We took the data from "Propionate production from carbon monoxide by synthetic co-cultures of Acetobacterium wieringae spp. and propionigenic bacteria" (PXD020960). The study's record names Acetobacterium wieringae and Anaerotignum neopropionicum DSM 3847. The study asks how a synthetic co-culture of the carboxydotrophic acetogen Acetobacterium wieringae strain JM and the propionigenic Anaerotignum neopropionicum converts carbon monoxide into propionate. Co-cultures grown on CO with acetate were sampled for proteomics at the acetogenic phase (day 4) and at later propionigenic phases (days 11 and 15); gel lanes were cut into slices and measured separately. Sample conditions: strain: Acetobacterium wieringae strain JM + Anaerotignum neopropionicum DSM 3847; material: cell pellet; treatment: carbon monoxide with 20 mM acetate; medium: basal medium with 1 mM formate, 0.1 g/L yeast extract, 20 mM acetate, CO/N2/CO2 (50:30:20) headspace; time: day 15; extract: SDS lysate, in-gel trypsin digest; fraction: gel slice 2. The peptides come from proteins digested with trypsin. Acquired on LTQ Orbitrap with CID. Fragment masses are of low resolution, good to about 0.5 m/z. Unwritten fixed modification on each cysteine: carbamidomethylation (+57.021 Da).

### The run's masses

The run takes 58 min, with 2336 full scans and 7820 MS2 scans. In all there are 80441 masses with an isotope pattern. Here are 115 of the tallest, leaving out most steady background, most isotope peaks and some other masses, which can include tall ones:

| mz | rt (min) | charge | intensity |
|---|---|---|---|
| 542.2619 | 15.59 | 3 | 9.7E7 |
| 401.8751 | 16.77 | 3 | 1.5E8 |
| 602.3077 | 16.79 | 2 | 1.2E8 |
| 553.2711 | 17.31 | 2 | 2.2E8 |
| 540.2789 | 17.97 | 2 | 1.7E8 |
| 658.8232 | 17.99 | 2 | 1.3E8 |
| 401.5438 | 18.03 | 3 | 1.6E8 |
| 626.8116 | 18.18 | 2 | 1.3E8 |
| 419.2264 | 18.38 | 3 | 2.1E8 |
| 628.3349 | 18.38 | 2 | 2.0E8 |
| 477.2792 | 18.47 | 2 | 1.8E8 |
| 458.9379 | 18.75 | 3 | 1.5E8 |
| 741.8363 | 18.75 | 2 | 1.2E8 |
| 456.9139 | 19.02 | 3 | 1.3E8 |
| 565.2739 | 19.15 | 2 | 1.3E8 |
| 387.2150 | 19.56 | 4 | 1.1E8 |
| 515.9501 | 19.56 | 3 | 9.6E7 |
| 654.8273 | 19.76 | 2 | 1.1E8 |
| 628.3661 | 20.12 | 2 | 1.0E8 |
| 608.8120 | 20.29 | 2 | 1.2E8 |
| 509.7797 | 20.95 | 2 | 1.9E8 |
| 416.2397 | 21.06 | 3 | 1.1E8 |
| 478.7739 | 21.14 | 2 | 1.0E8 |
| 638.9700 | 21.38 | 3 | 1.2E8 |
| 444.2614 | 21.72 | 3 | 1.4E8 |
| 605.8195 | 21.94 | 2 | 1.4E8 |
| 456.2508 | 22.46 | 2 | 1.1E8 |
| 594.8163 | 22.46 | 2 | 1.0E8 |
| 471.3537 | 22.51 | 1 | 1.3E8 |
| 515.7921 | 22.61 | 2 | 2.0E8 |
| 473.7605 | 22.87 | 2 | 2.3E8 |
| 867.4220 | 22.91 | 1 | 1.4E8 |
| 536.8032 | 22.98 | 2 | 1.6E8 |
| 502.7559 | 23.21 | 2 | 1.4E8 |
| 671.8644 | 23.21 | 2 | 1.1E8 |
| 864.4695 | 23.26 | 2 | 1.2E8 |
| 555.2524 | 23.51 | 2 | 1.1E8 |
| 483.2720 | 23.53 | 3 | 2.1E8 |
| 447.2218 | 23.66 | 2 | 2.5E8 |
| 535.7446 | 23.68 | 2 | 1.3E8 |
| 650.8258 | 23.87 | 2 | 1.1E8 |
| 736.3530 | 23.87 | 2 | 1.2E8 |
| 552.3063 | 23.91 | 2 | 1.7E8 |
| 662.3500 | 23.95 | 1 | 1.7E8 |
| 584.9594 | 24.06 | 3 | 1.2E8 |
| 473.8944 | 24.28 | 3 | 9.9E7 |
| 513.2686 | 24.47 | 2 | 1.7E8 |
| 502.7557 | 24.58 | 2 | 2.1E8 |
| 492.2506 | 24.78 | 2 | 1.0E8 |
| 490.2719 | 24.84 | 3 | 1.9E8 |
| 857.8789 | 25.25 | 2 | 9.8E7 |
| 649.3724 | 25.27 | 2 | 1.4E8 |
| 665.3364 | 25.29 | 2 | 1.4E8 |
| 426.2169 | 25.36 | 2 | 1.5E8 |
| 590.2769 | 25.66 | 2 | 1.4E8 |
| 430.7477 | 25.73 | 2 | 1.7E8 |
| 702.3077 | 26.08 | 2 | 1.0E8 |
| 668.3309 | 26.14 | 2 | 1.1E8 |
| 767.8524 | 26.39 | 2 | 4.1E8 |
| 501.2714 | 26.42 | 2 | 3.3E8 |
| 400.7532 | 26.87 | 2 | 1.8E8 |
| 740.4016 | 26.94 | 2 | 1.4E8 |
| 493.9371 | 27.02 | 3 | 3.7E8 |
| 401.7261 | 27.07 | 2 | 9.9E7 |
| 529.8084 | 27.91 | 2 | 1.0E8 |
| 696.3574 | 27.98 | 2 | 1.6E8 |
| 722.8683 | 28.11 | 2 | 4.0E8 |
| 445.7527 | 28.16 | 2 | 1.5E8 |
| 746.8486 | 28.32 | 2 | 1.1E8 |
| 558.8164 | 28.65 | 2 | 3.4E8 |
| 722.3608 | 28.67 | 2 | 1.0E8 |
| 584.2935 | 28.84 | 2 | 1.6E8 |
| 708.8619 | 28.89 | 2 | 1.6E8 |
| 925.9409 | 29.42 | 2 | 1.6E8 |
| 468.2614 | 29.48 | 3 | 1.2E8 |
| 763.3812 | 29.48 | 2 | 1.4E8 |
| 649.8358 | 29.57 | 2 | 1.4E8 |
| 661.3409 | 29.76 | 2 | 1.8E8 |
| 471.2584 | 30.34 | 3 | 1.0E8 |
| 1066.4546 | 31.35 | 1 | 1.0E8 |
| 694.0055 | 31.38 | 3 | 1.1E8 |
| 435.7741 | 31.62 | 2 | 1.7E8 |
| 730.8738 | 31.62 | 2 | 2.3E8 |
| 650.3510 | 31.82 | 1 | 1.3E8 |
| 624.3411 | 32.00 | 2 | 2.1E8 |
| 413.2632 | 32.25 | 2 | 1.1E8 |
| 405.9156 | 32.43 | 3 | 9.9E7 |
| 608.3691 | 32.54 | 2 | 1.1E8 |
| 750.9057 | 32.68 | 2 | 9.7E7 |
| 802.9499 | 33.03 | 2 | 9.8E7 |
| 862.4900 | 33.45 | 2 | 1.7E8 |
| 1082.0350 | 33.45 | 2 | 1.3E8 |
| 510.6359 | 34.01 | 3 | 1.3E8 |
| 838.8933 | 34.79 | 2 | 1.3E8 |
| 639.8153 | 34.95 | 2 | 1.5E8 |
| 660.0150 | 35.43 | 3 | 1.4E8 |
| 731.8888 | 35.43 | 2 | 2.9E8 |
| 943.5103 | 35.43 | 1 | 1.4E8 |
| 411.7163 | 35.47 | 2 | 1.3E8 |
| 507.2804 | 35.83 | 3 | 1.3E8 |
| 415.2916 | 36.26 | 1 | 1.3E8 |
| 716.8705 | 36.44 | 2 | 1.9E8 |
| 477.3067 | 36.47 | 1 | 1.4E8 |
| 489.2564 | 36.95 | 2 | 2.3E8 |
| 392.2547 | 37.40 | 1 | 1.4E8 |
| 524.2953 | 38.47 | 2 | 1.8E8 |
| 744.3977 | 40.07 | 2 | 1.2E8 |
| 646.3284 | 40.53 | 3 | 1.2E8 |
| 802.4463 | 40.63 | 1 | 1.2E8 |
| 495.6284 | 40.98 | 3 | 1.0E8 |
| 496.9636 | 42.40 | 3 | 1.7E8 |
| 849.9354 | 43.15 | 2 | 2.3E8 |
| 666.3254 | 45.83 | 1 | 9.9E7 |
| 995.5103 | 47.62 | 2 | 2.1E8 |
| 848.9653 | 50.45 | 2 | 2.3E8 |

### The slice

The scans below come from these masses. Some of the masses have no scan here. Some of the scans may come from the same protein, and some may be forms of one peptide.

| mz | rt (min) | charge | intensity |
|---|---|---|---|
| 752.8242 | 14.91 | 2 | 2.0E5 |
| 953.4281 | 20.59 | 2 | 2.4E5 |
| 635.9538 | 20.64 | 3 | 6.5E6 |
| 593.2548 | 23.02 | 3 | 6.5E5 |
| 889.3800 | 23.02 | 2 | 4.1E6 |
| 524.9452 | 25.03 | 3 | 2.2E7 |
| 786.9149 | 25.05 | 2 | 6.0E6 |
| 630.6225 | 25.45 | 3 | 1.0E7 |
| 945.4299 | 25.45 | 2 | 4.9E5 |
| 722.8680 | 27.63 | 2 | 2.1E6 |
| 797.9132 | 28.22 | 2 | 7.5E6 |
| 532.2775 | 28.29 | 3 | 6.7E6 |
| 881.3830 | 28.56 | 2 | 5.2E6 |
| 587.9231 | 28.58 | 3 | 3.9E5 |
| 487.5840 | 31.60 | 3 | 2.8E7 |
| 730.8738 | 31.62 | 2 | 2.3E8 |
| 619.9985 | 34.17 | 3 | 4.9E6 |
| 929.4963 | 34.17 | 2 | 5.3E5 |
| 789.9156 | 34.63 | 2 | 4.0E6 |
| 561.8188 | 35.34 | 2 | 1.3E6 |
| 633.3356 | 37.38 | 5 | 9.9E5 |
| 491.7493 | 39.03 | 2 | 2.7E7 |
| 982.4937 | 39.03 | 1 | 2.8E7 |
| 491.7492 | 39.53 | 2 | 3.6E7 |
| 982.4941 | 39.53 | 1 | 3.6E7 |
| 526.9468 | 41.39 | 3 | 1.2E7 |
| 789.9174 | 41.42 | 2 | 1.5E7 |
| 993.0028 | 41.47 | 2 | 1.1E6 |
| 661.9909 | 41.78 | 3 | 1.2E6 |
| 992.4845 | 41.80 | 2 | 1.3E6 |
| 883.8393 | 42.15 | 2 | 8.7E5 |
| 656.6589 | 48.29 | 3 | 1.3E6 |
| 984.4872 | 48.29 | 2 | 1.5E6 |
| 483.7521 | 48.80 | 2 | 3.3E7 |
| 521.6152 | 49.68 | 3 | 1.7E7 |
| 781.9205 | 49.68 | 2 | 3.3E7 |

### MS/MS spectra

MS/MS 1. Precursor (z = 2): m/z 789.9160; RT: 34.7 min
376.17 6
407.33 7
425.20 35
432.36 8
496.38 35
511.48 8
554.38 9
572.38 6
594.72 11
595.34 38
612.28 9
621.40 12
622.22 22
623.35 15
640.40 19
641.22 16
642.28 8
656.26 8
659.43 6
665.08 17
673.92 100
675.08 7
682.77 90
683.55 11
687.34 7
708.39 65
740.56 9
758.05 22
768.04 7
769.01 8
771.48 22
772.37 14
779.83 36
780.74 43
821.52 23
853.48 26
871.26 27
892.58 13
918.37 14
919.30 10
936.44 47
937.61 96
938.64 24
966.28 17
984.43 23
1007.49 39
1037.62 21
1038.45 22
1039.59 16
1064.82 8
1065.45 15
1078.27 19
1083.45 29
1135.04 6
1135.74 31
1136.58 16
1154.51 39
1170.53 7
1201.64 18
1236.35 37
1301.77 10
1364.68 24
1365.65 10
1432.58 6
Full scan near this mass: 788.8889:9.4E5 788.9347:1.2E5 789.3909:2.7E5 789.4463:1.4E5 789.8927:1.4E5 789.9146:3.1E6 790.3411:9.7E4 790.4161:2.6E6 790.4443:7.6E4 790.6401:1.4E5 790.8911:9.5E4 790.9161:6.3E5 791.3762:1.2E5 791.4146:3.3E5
Fragment assignments:
mz,ion
425.20,y3
496.38,y4
595.34,y5
708.39,y6
821.52,y7
892.58,y8
1007.49,y9
1135.74,y11
1236.35,y12
1364.68,y13
682.77,y13++
572.38,b6
687.34,b7
871.26,b9
984.43,b10
1083.45,b11
1154.51,b12
1432.58,b14
407.33,y3-H2O
554.38,b6-H2O
853.48,b9-H2O
1065.45,b11-H2O
659.43,a7
780.74,parent-H2O++
1365.65,y13 iso1
Shortlist:
1. TIQTGADAIIVAMM[+15.9949]K, 50%
2. TIQTGADAIIVAM[+15.9949]MK, 45%
The doubt is over which residue is modified.

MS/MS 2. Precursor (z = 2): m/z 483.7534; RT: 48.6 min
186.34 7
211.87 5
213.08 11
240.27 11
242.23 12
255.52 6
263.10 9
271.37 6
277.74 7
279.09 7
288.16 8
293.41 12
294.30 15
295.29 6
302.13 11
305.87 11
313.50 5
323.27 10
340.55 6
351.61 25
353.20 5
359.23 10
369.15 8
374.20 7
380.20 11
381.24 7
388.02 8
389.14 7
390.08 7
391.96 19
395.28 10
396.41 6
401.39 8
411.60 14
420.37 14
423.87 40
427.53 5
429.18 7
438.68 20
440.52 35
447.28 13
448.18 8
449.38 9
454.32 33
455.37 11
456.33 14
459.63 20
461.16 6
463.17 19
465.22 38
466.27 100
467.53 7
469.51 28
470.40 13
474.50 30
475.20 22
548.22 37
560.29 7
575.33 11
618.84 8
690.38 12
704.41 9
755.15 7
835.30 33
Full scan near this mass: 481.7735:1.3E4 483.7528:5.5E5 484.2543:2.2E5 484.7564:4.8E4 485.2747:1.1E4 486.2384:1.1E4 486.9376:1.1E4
Fragment assignments:
mz,ion
263.10,y2
391.96,y3
242.23,b2
575.33,b5
704.41,b6
835.30,b7
374.20,y3-H2O
474.50,parent-H2O++
Shortlist:
1. LQSFVEML, 85%
2. another sequence or form, 15%

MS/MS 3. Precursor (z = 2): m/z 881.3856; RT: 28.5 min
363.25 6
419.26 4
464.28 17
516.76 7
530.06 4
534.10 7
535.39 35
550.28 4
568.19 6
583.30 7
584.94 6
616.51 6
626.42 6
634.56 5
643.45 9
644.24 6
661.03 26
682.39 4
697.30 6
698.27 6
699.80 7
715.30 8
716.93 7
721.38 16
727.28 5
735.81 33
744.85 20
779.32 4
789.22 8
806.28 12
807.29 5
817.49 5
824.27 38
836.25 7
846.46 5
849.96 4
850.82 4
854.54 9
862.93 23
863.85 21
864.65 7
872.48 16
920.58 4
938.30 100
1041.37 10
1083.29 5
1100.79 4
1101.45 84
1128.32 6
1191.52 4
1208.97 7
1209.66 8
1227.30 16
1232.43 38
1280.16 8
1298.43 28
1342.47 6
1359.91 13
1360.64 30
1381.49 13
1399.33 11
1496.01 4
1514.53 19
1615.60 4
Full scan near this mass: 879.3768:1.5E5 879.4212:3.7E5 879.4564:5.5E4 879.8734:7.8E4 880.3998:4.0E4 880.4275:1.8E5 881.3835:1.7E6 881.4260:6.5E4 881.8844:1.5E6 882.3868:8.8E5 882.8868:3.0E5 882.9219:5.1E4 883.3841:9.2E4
Fragment assignments:
mz,ion
363.25,y3
464.28,y4
535.39,y5
721.38,y7
938.30,y9
1101.45,y10
1232.43,y11
1360.64,y12
744.85,y13++
530.06,b4
661.03,b5
824.27,b6
1041.37,b8
1128.32,b9
1227.30,b10
1298.43,b11
1399.33,b12
1514.53,b13
1615.60,b14
1083.29,y10-H2O
1342.47,y12-H2O
735.81,y13-H2O++
643.45,b5-H2O
806.28,b6-H2O
1381.49,b12-H2O
872.48,parent-H2O++
Shortlist:
1. SWQQMYGCSVATDTK, 99%

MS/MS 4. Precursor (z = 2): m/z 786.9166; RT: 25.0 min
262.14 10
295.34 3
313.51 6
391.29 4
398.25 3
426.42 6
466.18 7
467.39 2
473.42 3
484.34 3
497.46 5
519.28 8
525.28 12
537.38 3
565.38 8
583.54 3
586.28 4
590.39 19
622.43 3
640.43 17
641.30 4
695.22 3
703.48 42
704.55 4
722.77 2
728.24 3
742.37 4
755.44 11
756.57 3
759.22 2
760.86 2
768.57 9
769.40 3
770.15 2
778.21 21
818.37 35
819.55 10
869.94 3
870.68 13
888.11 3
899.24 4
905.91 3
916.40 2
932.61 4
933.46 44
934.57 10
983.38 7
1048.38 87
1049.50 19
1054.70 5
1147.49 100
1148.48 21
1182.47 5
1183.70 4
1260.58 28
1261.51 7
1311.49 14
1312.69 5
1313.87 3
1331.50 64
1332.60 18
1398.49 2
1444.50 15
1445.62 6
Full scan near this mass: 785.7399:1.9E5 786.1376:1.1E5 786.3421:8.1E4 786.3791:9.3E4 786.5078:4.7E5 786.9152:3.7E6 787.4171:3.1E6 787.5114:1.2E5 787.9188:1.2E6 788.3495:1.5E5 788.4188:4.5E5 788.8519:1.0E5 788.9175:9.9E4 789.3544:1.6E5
Fragment assignments:
mz,ion
262.14,y2
391.29,y3
519.28,y4
590.39,y5
703.48,y6
818.37,y7
933.46,y8
1048.38,y9
1147.49,y10
1260.58,y11
1331.50,y12
1444.50,y13
426.42,b4
525.28,b5
640.43,b6
755.44,b7
870.68,b8
983.38,b9
1054.70,b10
1182.47,b11
1311.49,b12
916.40,y8-NH3
295.34,b3-H2O
622.43,b6-H2O
398.25,a4
497.46,a5
778.21,parent-H2O++
641.30,b6 iso1
704.55,y6 iso1
756.57,b7 iso1
819.55,y7 iso1
934.57,y8 iso1
1049.50,y9 iso1
1148.48,y10 iso1
1261.51,y11 iso1
1332.60,y12 iso1
1445.62,y13 iso1
Shortlist:
1. KIAIVDDDLAQESR, 99%

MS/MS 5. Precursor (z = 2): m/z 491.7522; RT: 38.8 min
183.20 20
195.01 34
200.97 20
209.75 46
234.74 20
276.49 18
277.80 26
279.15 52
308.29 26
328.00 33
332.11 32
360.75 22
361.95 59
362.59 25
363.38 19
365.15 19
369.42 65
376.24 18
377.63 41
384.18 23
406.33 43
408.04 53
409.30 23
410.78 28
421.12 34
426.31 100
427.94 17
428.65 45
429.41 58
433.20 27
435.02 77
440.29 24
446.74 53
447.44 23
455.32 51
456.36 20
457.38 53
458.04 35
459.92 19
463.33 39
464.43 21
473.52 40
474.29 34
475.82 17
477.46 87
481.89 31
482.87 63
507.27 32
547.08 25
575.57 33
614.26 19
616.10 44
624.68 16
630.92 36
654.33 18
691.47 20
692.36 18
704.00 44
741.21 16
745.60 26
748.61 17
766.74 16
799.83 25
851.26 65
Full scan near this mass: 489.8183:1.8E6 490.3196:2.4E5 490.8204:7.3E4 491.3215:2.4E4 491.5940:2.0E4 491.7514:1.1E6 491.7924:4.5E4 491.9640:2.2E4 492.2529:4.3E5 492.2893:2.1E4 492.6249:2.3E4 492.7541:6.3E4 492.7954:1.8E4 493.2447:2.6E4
Compared with scan 2, the neutral mass is about 16.00 Da heavier. Shifted by that mass: that scan's b7 to 851.26, y2 to 279.15, y3 to 408.04.
Fragment assignments:
mz,ion
279.15,y2
408.04,y3
507.27,y4
654.33,y5
741.21,y6
851.26,b7
482.87,parent-H2O++
Shortlist:
1. LQSFVEM[+15.9949]L, 90%

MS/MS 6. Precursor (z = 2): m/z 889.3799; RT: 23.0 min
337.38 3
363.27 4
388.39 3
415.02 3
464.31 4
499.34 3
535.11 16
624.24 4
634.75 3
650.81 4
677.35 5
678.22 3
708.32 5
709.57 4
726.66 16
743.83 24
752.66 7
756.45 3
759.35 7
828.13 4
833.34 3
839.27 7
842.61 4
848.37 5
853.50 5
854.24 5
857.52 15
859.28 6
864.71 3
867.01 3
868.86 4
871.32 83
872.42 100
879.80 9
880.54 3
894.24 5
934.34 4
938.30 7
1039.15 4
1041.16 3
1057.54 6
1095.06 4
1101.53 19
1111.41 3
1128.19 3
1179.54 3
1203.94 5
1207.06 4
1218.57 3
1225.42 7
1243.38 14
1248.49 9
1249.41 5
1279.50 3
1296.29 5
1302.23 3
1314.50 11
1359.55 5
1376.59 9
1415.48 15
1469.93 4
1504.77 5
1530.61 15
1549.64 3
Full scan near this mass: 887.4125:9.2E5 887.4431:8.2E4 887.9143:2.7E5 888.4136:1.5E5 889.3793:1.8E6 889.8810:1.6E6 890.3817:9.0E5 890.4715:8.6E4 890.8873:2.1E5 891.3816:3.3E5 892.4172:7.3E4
Compared with scan 3, this peptide measures about 15.99 Da heavier. Shared peaks include that scan's y3, y4, y5, y9 and y10. Shifted by that mass: that scan's b5 to 677.35, b8 to 1057.54, b10 to 1243.38, b11 to 1314.50, b12 to 1415.48.
Fragment assignments:
mz,ion
363.27,y3
464.31,y4
535.11,y5
938.30,y9
1101.53,y10
1248.49,y11
1376.59,y12
1504.77,y13
677.35,b5
1057.54,b8
1243.38,b10
1314.50,b11
1415.48,b12
1530.61,b13
1359.55,y12-NH3
743.83,y13-H2O++
1225.42,b10-H2O
1249.41,y11 iso1
Shortlist:
1. SWQQM[+15.9949]YGCSVATDTK, 99%

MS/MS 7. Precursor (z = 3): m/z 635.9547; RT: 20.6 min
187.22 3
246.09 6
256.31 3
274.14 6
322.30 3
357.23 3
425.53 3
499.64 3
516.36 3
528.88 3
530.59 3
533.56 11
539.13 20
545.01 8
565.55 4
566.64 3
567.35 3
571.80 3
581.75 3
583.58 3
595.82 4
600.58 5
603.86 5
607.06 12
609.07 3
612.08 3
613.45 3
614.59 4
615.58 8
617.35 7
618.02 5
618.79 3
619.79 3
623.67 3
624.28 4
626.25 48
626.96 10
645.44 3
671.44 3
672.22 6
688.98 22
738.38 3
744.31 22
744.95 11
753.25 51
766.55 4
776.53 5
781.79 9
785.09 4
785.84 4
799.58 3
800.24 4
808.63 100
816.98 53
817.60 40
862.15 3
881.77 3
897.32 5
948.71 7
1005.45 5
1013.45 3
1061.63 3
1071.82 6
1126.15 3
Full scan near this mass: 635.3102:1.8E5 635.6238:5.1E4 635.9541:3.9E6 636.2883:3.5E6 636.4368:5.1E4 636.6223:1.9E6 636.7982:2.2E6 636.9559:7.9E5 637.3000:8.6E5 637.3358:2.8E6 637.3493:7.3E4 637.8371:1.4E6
Fragment assignments:
mz,ion
533.56,y10++
615.58,y11++
688.98,y12++
753.25,y13++
816.98,y14++
274.14,b2
897.32,b7
645.44,y6-H2O
539.13,y14-H2O+++
607.06,y15+++ or y11-NH3++
Shortlist:
1. SWQQM[+15.9949]YGCSVATDTKK, 99%

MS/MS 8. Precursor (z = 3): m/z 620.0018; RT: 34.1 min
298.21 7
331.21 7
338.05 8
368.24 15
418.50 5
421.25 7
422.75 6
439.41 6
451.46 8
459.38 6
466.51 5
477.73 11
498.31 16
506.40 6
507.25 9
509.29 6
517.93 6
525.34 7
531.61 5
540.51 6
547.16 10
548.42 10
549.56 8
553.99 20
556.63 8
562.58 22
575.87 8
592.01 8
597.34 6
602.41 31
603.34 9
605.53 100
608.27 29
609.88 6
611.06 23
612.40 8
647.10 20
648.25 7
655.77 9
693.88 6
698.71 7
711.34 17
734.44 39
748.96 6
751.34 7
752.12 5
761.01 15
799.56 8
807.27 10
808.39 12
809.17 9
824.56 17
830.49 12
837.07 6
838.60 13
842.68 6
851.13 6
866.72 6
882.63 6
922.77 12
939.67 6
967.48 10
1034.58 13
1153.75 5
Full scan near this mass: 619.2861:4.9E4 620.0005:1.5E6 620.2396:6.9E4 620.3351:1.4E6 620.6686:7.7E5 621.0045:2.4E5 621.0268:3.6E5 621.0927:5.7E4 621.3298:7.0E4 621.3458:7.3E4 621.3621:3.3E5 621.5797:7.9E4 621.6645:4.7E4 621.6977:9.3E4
Fragment assignments:
mz,ion
548.42,y4
605.53,y5
734.44,y6
1034.58,y9
517.93,y9++
612.40,b5
711.34,b6
824.56,b7
939.67,b8
655.77,b12++
761.01,b14++
842.68,b15++
553.99,b10-H2O++
647.10,b12-H2O++
451.46,y3 or y8-H2O++
Shortlist:
1. QIRVDVLDGQEGPLYR, 99%

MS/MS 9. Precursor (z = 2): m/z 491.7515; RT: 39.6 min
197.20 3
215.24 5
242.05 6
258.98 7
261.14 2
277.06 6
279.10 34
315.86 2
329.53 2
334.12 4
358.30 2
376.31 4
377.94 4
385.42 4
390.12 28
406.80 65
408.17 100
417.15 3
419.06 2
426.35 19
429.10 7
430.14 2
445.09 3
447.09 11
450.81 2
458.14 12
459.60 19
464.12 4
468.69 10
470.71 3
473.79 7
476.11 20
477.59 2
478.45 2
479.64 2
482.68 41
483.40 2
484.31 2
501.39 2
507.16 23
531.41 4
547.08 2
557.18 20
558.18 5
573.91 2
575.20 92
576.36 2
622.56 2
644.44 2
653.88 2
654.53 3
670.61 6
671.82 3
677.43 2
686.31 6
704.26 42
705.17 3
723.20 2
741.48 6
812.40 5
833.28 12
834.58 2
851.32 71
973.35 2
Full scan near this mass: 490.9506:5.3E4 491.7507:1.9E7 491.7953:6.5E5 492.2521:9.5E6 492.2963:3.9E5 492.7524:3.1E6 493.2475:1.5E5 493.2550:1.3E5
The same precursor as scan 5. Recurring here: that scan's b7, y2, y3 and y4.
Fragment assignments:
mz,ion
279.10,y2
408.17,y3
507.16,y4
242.05,b2
476.11,b4
575.20,b5
704.26,b6
851.32,b7
390.12,y3-H2O
458.14,b4-H2O
557.18,b5-H2O
686.31,b6-H2O
833.28,b7-H2O
482.68,parent-H2O++
576.36,b5 iso1
705.17,b6 iso1
Shortlist:
1. LQSFVEM[+15.9949]L, 99%

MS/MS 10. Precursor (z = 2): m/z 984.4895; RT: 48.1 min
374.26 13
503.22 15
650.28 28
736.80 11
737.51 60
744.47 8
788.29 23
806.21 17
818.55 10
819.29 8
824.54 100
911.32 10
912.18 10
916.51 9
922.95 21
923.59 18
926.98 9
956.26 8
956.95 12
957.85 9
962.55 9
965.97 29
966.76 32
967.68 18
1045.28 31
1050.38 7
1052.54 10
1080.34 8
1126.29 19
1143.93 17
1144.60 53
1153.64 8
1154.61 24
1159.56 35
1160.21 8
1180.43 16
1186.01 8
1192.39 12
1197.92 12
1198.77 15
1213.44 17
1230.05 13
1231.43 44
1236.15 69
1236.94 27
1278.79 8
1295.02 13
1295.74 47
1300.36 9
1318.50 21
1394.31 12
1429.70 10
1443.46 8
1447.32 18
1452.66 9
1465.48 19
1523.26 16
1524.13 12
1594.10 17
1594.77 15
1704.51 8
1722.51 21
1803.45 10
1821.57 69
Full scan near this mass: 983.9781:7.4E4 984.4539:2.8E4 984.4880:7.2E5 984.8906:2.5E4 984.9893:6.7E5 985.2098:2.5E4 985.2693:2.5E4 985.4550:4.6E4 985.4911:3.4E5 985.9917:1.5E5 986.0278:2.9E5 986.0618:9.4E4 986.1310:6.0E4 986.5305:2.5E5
Fragment assignments:
mz,ion
374.26,y3
503.22,y4
650.28,y5
737.51,y6
824.54,y7
923.59,y8
1052.54,y9
1180.43,y10
1295.74,y11
788.29,b7
916.51,b8
1045.28,b9
1144.60,b10
1231.43,b11
1318.50,b12
1465.48,b13
1594.77,b14
1722.51,b15
1821.57,b16
1213.44,b11-H2O
1704.51,b15-H2O
Shortlist:
1. SLMIEVDQEVSSFEQVK, 99%

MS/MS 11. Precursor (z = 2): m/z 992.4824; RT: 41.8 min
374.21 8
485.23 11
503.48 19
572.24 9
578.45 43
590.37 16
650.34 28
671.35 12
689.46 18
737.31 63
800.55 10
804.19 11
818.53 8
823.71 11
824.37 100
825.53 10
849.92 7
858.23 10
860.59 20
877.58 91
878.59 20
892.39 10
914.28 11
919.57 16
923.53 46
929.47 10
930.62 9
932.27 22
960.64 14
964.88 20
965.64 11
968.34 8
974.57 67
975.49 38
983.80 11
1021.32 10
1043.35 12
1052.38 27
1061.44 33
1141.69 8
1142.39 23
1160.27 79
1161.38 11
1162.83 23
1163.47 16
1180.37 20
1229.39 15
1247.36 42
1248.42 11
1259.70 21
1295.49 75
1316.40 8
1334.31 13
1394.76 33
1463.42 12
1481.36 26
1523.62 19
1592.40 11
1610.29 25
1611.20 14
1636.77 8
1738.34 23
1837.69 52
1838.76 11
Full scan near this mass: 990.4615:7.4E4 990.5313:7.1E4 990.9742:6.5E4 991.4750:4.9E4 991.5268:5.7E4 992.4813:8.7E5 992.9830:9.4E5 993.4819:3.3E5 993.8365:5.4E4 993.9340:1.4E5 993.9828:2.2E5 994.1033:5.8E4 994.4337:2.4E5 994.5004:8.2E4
Against scan 10, this peptide measures about 15.99 Da heavier. Shared peaks include scan 10's y3, y5, y6, y7, y8, y9, y10 and y11. Shifted by that mass: that scan's b7 to 804.19, b8 to 932.27, b9 to 1061.44, b10 to 1160.27, b11 to 1247.36.
Fragment assignments:
mz,ion
374.21,y3
650.34,y5
737.31,y6
824.37,y7
923.53,y8
1052.38,y9
1180.37,y10
1295.49,y11
1394.76,y12
1523.62,y13
1636.77,y14
818.53,y14++
892.39,y15++
804.19,b7
932.27,b8
1061.44,b9
1160.27,b10
1247.36,b11
1334.31,b12
1481.36,b13
1837.69,b16
1163.47,y10-NH3
572.24,b5-H2O
671.35,b6-H2O
914.28,b8-H2O
1043.35,b9-H2O
1142.39,b10-H2O
1229.39,b11-H2O
1316.40,b12-H2O
1463.42,b13-H2O
825.53,y7 iso1
1161.38,b10 iso1
1248.42,b11 iso1
1838.76,b16 iso1
Shortlist:
1. SLM[+15.9949]IEVDQEVSSFEQVK, 99%

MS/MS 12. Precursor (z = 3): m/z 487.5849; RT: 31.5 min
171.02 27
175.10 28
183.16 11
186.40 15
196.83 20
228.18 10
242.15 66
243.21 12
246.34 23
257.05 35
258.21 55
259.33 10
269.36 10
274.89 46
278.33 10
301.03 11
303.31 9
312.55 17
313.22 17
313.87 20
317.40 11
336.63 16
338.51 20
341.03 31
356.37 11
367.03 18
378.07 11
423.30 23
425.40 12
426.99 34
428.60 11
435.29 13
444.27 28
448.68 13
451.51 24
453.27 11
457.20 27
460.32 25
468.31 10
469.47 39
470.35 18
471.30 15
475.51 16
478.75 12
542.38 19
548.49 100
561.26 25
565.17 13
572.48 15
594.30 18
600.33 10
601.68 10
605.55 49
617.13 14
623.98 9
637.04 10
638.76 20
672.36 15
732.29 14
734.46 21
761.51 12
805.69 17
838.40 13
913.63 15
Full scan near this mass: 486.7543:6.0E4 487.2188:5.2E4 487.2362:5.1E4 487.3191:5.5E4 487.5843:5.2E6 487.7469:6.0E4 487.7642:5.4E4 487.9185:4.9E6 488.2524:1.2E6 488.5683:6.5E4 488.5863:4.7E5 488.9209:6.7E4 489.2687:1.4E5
Relative to scan 8, this peptide measures about 397.25 Da lighter. The peaks in common include scan 8's y4, y5 and y6. Moved by the same mass: scan 8's b8 to 542.38 (b5 here).
Fragment assignments:
mz,ion
175.10,y1
548.49,y4
274.89,y4++
605.55,y5
734.46,y6
460.32,y8++
623.98,y11++
542.38,b5
913.63,b9
451.51,y3 or y8-H2O++
Shortlist:
1. VDVLDGQEGPLYR, 99%

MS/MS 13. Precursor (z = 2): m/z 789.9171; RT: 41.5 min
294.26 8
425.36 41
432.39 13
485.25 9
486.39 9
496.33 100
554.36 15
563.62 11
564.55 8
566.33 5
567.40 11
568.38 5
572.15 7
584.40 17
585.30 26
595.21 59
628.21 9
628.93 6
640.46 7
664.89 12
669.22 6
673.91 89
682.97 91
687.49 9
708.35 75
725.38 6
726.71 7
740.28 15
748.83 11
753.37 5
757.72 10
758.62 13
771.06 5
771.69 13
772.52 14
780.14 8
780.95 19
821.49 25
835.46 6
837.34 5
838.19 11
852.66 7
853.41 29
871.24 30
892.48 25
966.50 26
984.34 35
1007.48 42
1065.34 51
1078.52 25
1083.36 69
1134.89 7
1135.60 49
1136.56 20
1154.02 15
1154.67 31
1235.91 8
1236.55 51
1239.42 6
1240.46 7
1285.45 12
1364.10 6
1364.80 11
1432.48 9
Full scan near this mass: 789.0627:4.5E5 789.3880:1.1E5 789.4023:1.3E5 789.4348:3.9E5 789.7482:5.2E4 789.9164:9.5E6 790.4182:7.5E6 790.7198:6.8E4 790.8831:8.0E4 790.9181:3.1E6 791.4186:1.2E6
Fragment assignments:
mz,ion
294.26,y2
425.36,y3
496.33,y4
595.21,y5
708.35,y6
821.49,y7
892.48,y8
1007.48,y9
1078.52,y10
1135.60,y11
1236.55,y12
1364.80,y13
682.97,y13++
572.15,b6
687.49,b7
871.24,b9
984.34,b10
1083.36,b11
1154.67,b12
1285.45,b13
1432.48,b14
554.36,b6-H2O
669.22,b7-H2O
740.28,b8-H2O
853.41,b9-H2O
966.50,b10-H2O
780.95,parent-H2O++
Shortlist:
1. TIQTGADAIIVAMM[+15.9949]K, 90%
2. TIQTGADAIIVAM[+15.9949]MK, 10%
The doubt is over which residue is modified.

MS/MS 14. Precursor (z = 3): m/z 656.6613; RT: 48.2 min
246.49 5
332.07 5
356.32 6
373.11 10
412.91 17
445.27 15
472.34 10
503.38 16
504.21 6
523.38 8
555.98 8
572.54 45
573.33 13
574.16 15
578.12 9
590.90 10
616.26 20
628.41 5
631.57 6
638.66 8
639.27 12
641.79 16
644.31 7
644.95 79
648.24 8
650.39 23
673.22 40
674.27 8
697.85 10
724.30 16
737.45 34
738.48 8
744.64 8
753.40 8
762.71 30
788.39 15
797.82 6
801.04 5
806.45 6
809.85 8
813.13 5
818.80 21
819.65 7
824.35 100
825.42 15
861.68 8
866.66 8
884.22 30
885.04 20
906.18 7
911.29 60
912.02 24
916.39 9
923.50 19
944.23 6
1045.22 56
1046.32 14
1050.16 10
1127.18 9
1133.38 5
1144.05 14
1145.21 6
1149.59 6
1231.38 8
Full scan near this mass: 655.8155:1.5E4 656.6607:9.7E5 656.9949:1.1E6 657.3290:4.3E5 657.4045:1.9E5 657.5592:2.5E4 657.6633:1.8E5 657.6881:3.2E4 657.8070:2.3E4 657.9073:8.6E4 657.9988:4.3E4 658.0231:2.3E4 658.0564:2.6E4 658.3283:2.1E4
The same neutral mass as scan 10, at another charge and at about the same time. Shared peaks include scan 10's b7, b8, y4, y5, y6, y7 and y8.
Fragment assignments:
mz,ion
503.38,y4
650.39,y5
737.45,y6
824.35,y7
412.91,y7++
923.50,y8
590.90,y10++
648.24,y11++
697.85,y12++
762.71,y13++
818.80,y14++
884.22,y15++
332.07,b3
445.27,b4
574.16,b5
673.22,b6
788.39,b7
916.39,b8
523.38,b9++
572.54,b10++
616.26,b11++
797.82,b14++
911.29,b16++
356.32,y3-H2O
806.45,y7-H2O
639.27,y11-H2O++
753.40,y13-H2O++
504.21,y4 iso1
674.27,b6 iso1
738.48,y6 iso1
825.42,y7 iso1
Shortlist:
1. SLMIEVDQEVSSFEQVK, 99%

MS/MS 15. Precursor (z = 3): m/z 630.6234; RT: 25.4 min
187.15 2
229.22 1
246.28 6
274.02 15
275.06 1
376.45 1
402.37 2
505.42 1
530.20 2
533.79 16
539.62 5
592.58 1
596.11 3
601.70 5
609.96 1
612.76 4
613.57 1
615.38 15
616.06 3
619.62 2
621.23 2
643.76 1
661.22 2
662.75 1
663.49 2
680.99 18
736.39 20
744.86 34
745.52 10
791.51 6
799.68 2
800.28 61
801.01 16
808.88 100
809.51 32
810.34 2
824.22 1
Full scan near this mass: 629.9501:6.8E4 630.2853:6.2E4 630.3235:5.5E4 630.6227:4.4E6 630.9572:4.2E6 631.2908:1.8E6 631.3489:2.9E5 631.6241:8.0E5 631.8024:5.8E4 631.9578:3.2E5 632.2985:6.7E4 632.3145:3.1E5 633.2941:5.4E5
Against scan 7, the neutral mass is about 15.99 Da lighter. The peaks in common include scan 7's b2, y10++ and y11++. Shifted by that mass, divided by the ion's charge: scan 7's y12++ to 680.99, y13++ to 744.86, y14++ to 808.88.
Fragment assignments:
mz,ion
663.49,y6
533.79,y10++
615.38,y11++
680.99,y12++
744.86,y13++
808.88,y14++
539.62,y14+++
601.70,y15+++
274.02,b2
402.37,b3
530.20,b4
Shortlist:
1. SWQQMYGCSVATDTKK, 99%

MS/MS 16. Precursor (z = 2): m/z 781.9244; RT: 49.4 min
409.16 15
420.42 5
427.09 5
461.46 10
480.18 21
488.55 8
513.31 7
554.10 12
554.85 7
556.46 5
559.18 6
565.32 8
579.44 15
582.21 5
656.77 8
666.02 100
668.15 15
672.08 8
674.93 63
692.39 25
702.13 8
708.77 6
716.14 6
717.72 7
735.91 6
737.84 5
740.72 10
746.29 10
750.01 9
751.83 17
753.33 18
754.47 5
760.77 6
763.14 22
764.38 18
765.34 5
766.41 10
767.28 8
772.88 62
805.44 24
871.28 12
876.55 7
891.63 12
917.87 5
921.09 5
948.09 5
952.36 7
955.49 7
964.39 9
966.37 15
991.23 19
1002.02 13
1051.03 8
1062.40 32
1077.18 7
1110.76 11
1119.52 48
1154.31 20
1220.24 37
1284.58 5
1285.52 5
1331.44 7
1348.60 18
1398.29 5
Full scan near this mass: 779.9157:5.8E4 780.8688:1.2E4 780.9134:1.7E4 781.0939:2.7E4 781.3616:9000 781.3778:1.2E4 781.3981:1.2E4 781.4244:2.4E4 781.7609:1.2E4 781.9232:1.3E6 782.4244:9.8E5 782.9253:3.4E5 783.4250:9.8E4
Against scan 13, the neutral mass is about 15.99 Da lighter. The peaks in common include that scan's b9 and b13. Shifted by that mass: scan 13's y3 to 409.16, y4 to 480.18, y5 to 579.44, y6 to 692.39, y7 to 805.44.
Fragment assignments:
mz,ion
409.16,y3
480.18,y4
579.44,y5
692.39,y6
805.44,y7
876.55,y8
991.23,y9
1062.40,y10
1119.52,y11
1220.24,y12
1348.60,y13
674.93,y13++
871.28,b9
1285.52,b13
666.02,y13-H2O++
427.09,b4-NH3
554.10,b6-H2O
966.37,b10-H2O
772.88,parent-H2O++
Shortlist:
1. TIQTGADAIIVAMMK, 99%

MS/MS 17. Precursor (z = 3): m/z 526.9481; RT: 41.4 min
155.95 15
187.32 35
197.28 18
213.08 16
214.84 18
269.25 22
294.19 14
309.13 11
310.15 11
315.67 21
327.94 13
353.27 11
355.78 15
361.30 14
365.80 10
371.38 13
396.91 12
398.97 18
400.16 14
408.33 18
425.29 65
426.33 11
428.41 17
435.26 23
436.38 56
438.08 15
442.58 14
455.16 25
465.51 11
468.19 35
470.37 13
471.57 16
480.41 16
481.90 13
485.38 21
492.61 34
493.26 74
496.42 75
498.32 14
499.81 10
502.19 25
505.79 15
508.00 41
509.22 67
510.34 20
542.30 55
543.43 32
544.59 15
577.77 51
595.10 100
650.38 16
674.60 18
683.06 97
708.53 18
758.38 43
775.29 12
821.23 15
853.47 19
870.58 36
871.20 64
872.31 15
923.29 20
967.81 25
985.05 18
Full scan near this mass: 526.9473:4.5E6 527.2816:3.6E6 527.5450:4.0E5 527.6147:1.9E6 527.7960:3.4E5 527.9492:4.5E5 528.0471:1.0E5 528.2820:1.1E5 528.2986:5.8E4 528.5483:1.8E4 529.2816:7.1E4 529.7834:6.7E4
Same neutral mass as scan 13, at another charge and at about the same time. Recurring here: that scan's y2, y3, y4, y5, y6 and y13++.
Fragment assignments:
mz,ion
294.19,y2
425.29,y3
496.42,y4
595.10,y5
708.53,y6
683.06,y13++
758.38,b8
436.38,b9++
493.26,b10++
542.30,b11++
577.77,b12++
187.32,a2
426.33,y3 iso1
Shortlist:
1. TIQTGADAIIVAMM[+15.9949]K, 90%
2. TIQTGADAIIVAM[+15.9949]MK, 10%
The doubt is over which residue is modified.

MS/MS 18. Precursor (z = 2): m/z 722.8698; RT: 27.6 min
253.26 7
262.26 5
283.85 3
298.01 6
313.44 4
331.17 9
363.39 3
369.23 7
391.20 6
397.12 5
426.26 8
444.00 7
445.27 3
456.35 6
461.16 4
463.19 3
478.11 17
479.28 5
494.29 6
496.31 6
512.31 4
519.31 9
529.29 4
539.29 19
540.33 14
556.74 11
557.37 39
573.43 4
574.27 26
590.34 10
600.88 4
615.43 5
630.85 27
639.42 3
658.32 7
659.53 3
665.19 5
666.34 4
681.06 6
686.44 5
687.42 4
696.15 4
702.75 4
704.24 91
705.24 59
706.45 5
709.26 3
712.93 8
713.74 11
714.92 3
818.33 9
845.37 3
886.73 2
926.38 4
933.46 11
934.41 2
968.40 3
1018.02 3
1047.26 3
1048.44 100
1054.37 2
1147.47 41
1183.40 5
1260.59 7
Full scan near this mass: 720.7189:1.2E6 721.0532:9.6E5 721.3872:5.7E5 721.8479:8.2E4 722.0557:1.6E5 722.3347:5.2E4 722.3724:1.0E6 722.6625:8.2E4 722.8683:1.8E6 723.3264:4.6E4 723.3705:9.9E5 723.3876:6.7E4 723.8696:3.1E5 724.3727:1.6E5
Relative to scan 4, the neutral mass is about 128.09 Da lighter. Shared peaks include that scan's y3, y4, y5, y7, y8, y9, y10 and y11. Shifted by that mass: scan 4's b6 to 512.31 (b5 here), b10 to 926.38 (b9 here).
Fragment assignments:
mz,ion
262.26,y2
391.20,y3
519.31,y4
590.34,y5
818.33,y7
933.46,y8
1048.44,y9
1147.47,y10
574.27,y10++
1260.59,y11
630.85,y11++
512.31,b5
926.38,b9
494.29,b5-H2O
369.23,a4
713.74,parent-H2O++
934.41,y8 iso1
Shortlist:
1. IAIVDDDLAQESR, 98%

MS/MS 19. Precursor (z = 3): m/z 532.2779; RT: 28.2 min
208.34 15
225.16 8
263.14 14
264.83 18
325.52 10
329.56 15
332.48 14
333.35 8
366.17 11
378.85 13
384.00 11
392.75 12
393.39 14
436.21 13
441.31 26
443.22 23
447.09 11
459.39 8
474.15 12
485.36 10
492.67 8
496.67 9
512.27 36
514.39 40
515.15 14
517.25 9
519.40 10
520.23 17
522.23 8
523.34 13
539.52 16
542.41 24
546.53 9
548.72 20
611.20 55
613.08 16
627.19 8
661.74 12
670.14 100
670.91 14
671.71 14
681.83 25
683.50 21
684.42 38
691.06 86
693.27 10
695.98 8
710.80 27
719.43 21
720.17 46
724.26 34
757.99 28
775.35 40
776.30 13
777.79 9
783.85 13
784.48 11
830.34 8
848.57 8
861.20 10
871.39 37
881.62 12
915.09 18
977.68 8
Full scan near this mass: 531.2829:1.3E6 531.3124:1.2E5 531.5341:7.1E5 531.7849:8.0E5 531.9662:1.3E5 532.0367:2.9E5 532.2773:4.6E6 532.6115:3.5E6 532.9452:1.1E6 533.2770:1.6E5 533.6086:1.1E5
Relative to scan 17, this peptide measures about 15.99 Da heavier. Recurring here: scan 17's b9++ and b11++. Moved by the same mass, divided by the ion's charge: scan 17's y3 to 441.31, y5 to 611.20, y6 to 724.26, y13++ to 691.06.
Fragment assignments:
mz,ion
441.31,y3
611.20,y5
724.26,y6
627.19,y12++
691.06,y13++
871.39,b9
436.21,b9++
492.67,b10++
542.41,b11++
512.27,y4 or y9++
Shortlist:
1. TIQTGADAIIVAM[+15.9949]M[+15.9949]K, 99%

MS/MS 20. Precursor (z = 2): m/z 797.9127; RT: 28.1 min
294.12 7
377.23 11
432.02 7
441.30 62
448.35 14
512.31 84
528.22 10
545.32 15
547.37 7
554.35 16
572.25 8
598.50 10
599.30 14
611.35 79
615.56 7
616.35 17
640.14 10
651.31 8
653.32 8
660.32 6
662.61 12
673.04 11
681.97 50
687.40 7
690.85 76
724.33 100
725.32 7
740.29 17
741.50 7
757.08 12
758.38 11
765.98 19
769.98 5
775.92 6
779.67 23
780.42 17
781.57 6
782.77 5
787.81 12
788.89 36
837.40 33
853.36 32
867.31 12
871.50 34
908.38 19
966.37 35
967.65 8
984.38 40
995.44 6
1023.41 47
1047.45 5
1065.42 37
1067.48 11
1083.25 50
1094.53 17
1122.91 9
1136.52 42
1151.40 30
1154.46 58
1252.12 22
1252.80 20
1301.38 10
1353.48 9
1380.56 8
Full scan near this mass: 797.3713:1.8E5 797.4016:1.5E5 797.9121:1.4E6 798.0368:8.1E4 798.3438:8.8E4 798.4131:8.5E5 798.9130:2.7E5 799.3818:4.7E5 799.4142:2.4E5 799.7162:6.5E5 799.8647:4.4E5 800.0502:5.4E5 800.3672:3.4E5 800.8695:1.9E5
Same neutral mass as scan 19, in a different charge state and at about the same time. Shared peaks include that scan's b9, y3, y5, y6 and y13++.
Fragment assignments:
mz,ion
294.12,y2
441.30,y3
611.35,y5
724.33,y6
837.40,y7
908.38,y8
1023.41,y9
1094.53,y10
1151.40,y11
1252.80,y12
1380.56,y13
690.85,y13++
572.25,b6
687.40,b7
758.38,b8
871.50,b9
984.38,b10
1154.46,b12
554.35,b6-H2O
740.29,b8-H2O
853.36,b9-H2O
1136.52,b12-H2O
512.31,y4 or y9++
788.89,parent-H2O++
725.32,y6 iso1
Shortlist:
1. TIQTGADAIIVAM[+15.9949]M[+15.9949]K, 99%

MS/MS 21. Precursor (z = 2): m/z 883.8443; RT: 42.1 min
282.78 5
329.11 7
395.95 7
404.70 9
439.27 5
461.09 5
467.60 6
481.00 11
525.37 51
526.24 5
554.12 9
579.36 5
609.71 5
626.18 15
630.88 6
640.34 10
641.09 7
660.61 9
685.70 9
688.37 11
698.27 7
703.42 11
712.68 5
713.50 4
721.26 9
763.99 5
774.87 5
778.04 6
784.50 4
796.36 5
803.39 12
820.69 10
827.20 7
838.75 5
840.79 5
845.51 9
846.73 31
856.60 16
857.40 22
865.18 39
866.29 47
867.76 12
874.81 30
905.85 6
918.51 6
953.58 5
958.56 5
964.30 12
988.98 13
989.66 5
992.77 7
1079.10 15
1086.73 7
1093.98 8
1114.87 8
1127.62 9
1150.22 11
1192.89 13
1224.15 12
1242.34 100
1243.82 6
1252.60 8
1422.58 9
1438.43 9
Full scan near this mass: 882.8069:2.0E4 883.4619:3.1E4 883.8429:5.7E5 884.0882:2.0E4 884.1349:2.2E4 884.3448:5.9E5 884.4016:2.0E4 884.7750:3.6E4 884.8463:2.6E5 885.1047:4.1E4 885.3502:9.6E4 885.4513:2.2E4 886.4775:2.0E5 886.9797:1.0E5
Fragment assignments:
mz,ion
329.11,y2
525.37,y4
688.37,y5
803.39,y6
778.04,b6
964.30,b7
1079.10,b8
1242.34,b9
1438.43,b11
874.81,parent-H2O++
526.24,y4 iso1
Shortlist:
1. FCDPEEWDYPVM[+15.9949]Y, 60%
2. another sequence or form, 40%

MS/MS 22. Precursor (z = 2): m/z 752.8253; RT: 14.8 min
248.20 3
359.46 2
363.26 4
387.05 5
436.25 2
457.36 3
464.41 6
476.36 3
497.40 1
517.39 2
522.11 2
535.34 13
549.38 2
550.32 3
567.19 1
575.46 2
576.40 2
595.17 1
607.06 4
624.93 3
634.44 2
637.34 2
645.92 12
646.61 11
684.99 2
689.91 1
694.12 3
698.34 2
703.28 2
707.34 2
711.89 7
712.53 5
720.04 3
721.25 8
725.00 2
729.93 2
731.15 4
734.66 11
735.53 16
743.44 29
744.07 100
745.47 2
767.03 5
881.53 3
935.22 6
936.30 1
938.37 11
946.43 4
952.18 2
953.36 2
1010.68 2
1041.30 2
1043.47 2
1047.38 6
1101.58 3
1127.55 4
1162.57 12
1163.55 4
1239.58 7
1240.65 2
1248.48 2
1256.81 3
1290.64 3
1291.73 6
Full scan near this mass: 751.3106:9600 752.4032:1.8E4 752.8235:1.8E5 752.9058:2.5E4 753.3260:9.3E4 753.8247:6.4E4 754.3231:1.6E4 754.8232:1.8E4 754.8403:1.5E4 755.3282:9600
Against scan 6, the neutral mass is about 273.11 Da lighter. Recurring here: scan 6's y3, y4, y5, y9, y10 and y11.
Fragment assignments:
mz,ion
248.20,y2
363.26,y3
464.41,y4
535.34,y5
881.53,y8
938.37,y9
1101.58,y10
1248.48,y11
624.93,y11++
387.05,b3-NH3
549.38,b4-H2O
550.32,b4-NH3
1239.58,b11-H2O
744.07,parent-H2O++
Shortlist:
1. QQM[+15.9949]YGCSVATDTK, 99%

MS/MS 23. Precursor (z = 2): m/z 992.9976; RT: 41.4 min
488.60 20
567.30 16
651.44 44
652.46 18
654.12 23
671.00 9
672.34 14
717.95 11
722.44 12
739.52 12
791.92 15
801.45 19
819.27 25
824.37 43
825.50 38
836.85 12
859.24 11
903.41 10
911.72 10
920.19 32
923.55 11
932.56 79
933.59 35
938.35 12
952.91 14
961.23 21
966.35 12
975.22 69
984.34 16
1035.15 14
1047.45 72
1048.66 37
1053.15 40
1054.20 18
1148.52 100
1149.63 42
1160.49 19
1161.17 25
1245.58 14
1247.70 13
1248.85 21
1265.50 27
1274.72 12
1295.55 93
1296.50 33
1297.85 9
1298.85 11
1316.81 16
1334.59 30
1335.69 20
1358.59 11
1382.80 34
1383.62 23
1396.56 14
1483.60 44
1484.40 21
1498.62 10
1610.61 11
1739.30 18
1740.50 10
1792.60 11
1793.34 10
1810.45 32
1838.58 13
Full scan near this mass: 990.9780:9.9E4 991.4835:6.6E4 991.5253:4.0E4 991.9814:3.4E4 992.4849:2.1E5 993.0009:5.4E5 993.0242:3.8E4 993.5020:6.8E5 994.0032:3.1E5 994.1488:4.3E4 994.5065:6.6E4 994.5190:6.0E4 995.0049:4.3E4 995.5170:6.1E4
Fragment assignments:
mz,ion
824.37,y7
923.55,y8
1295.55,y11
932.56,b8
1160.49,b10
1247.70,b11
1334.59,b12
1610.61,b14
933.59,b8 iso1
1296.50,y11 iso1
1335.69,b12 iso1
Shortlist:
1. SLM[+15.9949]IEVDQEVSSFEQVK picked at isotope +1, 70%
2. SLM[+15.9949]IEVDQEVSSFEQ[+0.9840]VK, 20%
Deamidation and a 13C precursor both add about 1 Da.

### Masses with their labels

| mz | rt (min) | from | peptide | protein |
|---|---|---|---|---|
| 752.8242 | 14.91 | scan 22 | QQM[+15.9949]YGCSVATDTK | fldC |
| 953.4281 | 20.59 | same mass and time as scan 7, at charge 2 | SWQQM[+15.9949]YGCSVATDTKK | fldC |
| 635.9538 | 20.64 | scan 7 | SWQQM[+15.9949]YGCSVATDTKK | fldC |
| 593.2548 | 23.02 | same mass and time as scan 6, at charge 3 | SWQQM[+15.9949]YGCSVATDTK | fldC |
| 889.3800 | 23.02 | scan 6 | SWQQM[+15.9949]YGCSVATDTK | fldC |
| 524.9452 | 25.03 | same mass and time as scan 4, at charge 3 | KIAIVDDDLAQESR | fldC |
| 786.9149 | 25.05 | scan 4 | KIAIVDDDLAQESR | fldC |
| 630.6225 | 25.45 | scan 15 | SWQQMYGCSVATDTKK | fldC |
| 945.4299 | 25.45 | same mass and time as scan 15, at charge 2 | SWQQMYGCSVATDTKK | fldC |
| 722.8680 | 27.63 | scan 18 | IAIVDDDLAQESR | fldC |
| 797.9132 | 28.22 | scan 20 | TIQTGADAIIVAM[+15.9949]M[+15.9949]K | fldC |
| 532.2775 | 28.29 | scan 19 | TIQTGADAIIVAM[+15.9949]M[+15.9949]K | fldC |
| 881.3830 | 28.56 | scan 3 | SWQQMYGCSVATDTK | fldC |
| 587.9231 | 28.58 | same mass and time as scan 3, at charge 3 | SWQQMYGCSVATDTK | fldC |
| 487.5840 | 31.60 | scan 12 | VDVLDGQEGPLYR | fldC |
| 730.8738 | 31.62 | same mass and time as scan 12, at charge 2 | VDVLDGQEGPLYR | fldC |
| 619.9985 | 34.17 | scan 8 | QIRVDVLDGQEGPLYR | fldC |
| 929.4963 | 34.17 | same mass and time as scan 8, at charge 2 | QIRVDVLDGQEGPLYR | fldC |
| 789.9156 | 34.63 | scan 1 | TIQTGADAIIVAMM[+15.9949]K (site uncertain) | fldC |
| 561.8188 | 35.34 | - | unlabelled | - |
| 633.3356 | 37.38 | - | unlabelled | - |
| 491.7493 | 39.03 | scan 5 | LQSFVEM[+15.9949]L | fldC |
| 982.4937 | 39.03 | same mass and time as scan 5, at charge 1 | LQSFVEM[+15.9949]L | fldC |
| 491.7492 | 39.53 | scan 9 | LQSFVEM[+15.9949]L | fldC |
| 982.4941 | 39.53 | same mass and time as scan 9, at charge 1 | LQSFVEM[+15.9949]L | fldC |
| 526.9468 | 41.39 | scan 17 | TIQTGADAIIVAMM[+15.9949]K (site uncertain) | fldC |
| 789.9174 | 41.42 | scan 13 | TIQTGADAIIVAMM[+15.9949]K (site uncertain) | fldC |
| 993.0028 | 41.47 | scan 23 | SLM[+15.9949]IEVDQEVSSFEQVK picked at isotope +1 (uncertain) | fldC |
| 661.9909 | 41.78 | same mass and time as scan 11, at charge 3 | SLM[+15.9949]IEVDQEVSSFEQVK | fldC |
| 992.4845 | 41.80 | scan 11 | SLM[+15.9949]IEVDQEVSSFEQVK | fldC |
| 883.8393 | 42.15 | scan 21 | FCDPEEWDYPVM[+15.9949]Y (uncertain) | fldC, if the peptide is right |
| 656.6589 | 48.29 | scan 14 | SLMIEVDQEVSSFEQVK | fldC |
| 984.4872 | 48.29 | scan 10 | SLMIEVDQEVSSFEQVK | fldC |
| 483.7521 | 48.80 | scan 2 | LQSFVEML | fldC |
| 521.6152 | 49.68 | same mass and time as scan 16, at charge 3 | TIQTGADAIIVAMMK | fldC |
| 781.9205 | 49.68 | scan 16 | TIQTGADAIIVAMMK | fldC |

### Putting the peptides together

- Scans 1, 2, 3, 4, 5, 6, 7, 8, 9, 10, 11, 12, 13, 14, 15, 16, 17, 18, 19, 20, 22 and 23: 10 peptides of R-phenyllactate dehydratase beta subunit (fldC, A0A136WEH2, Anaerotignum neopropionicum). These scans cover residues 253-282, 286-301, 311-325, 348-364 and 367-374 of its 374 residues. Scan 21 may belong here too.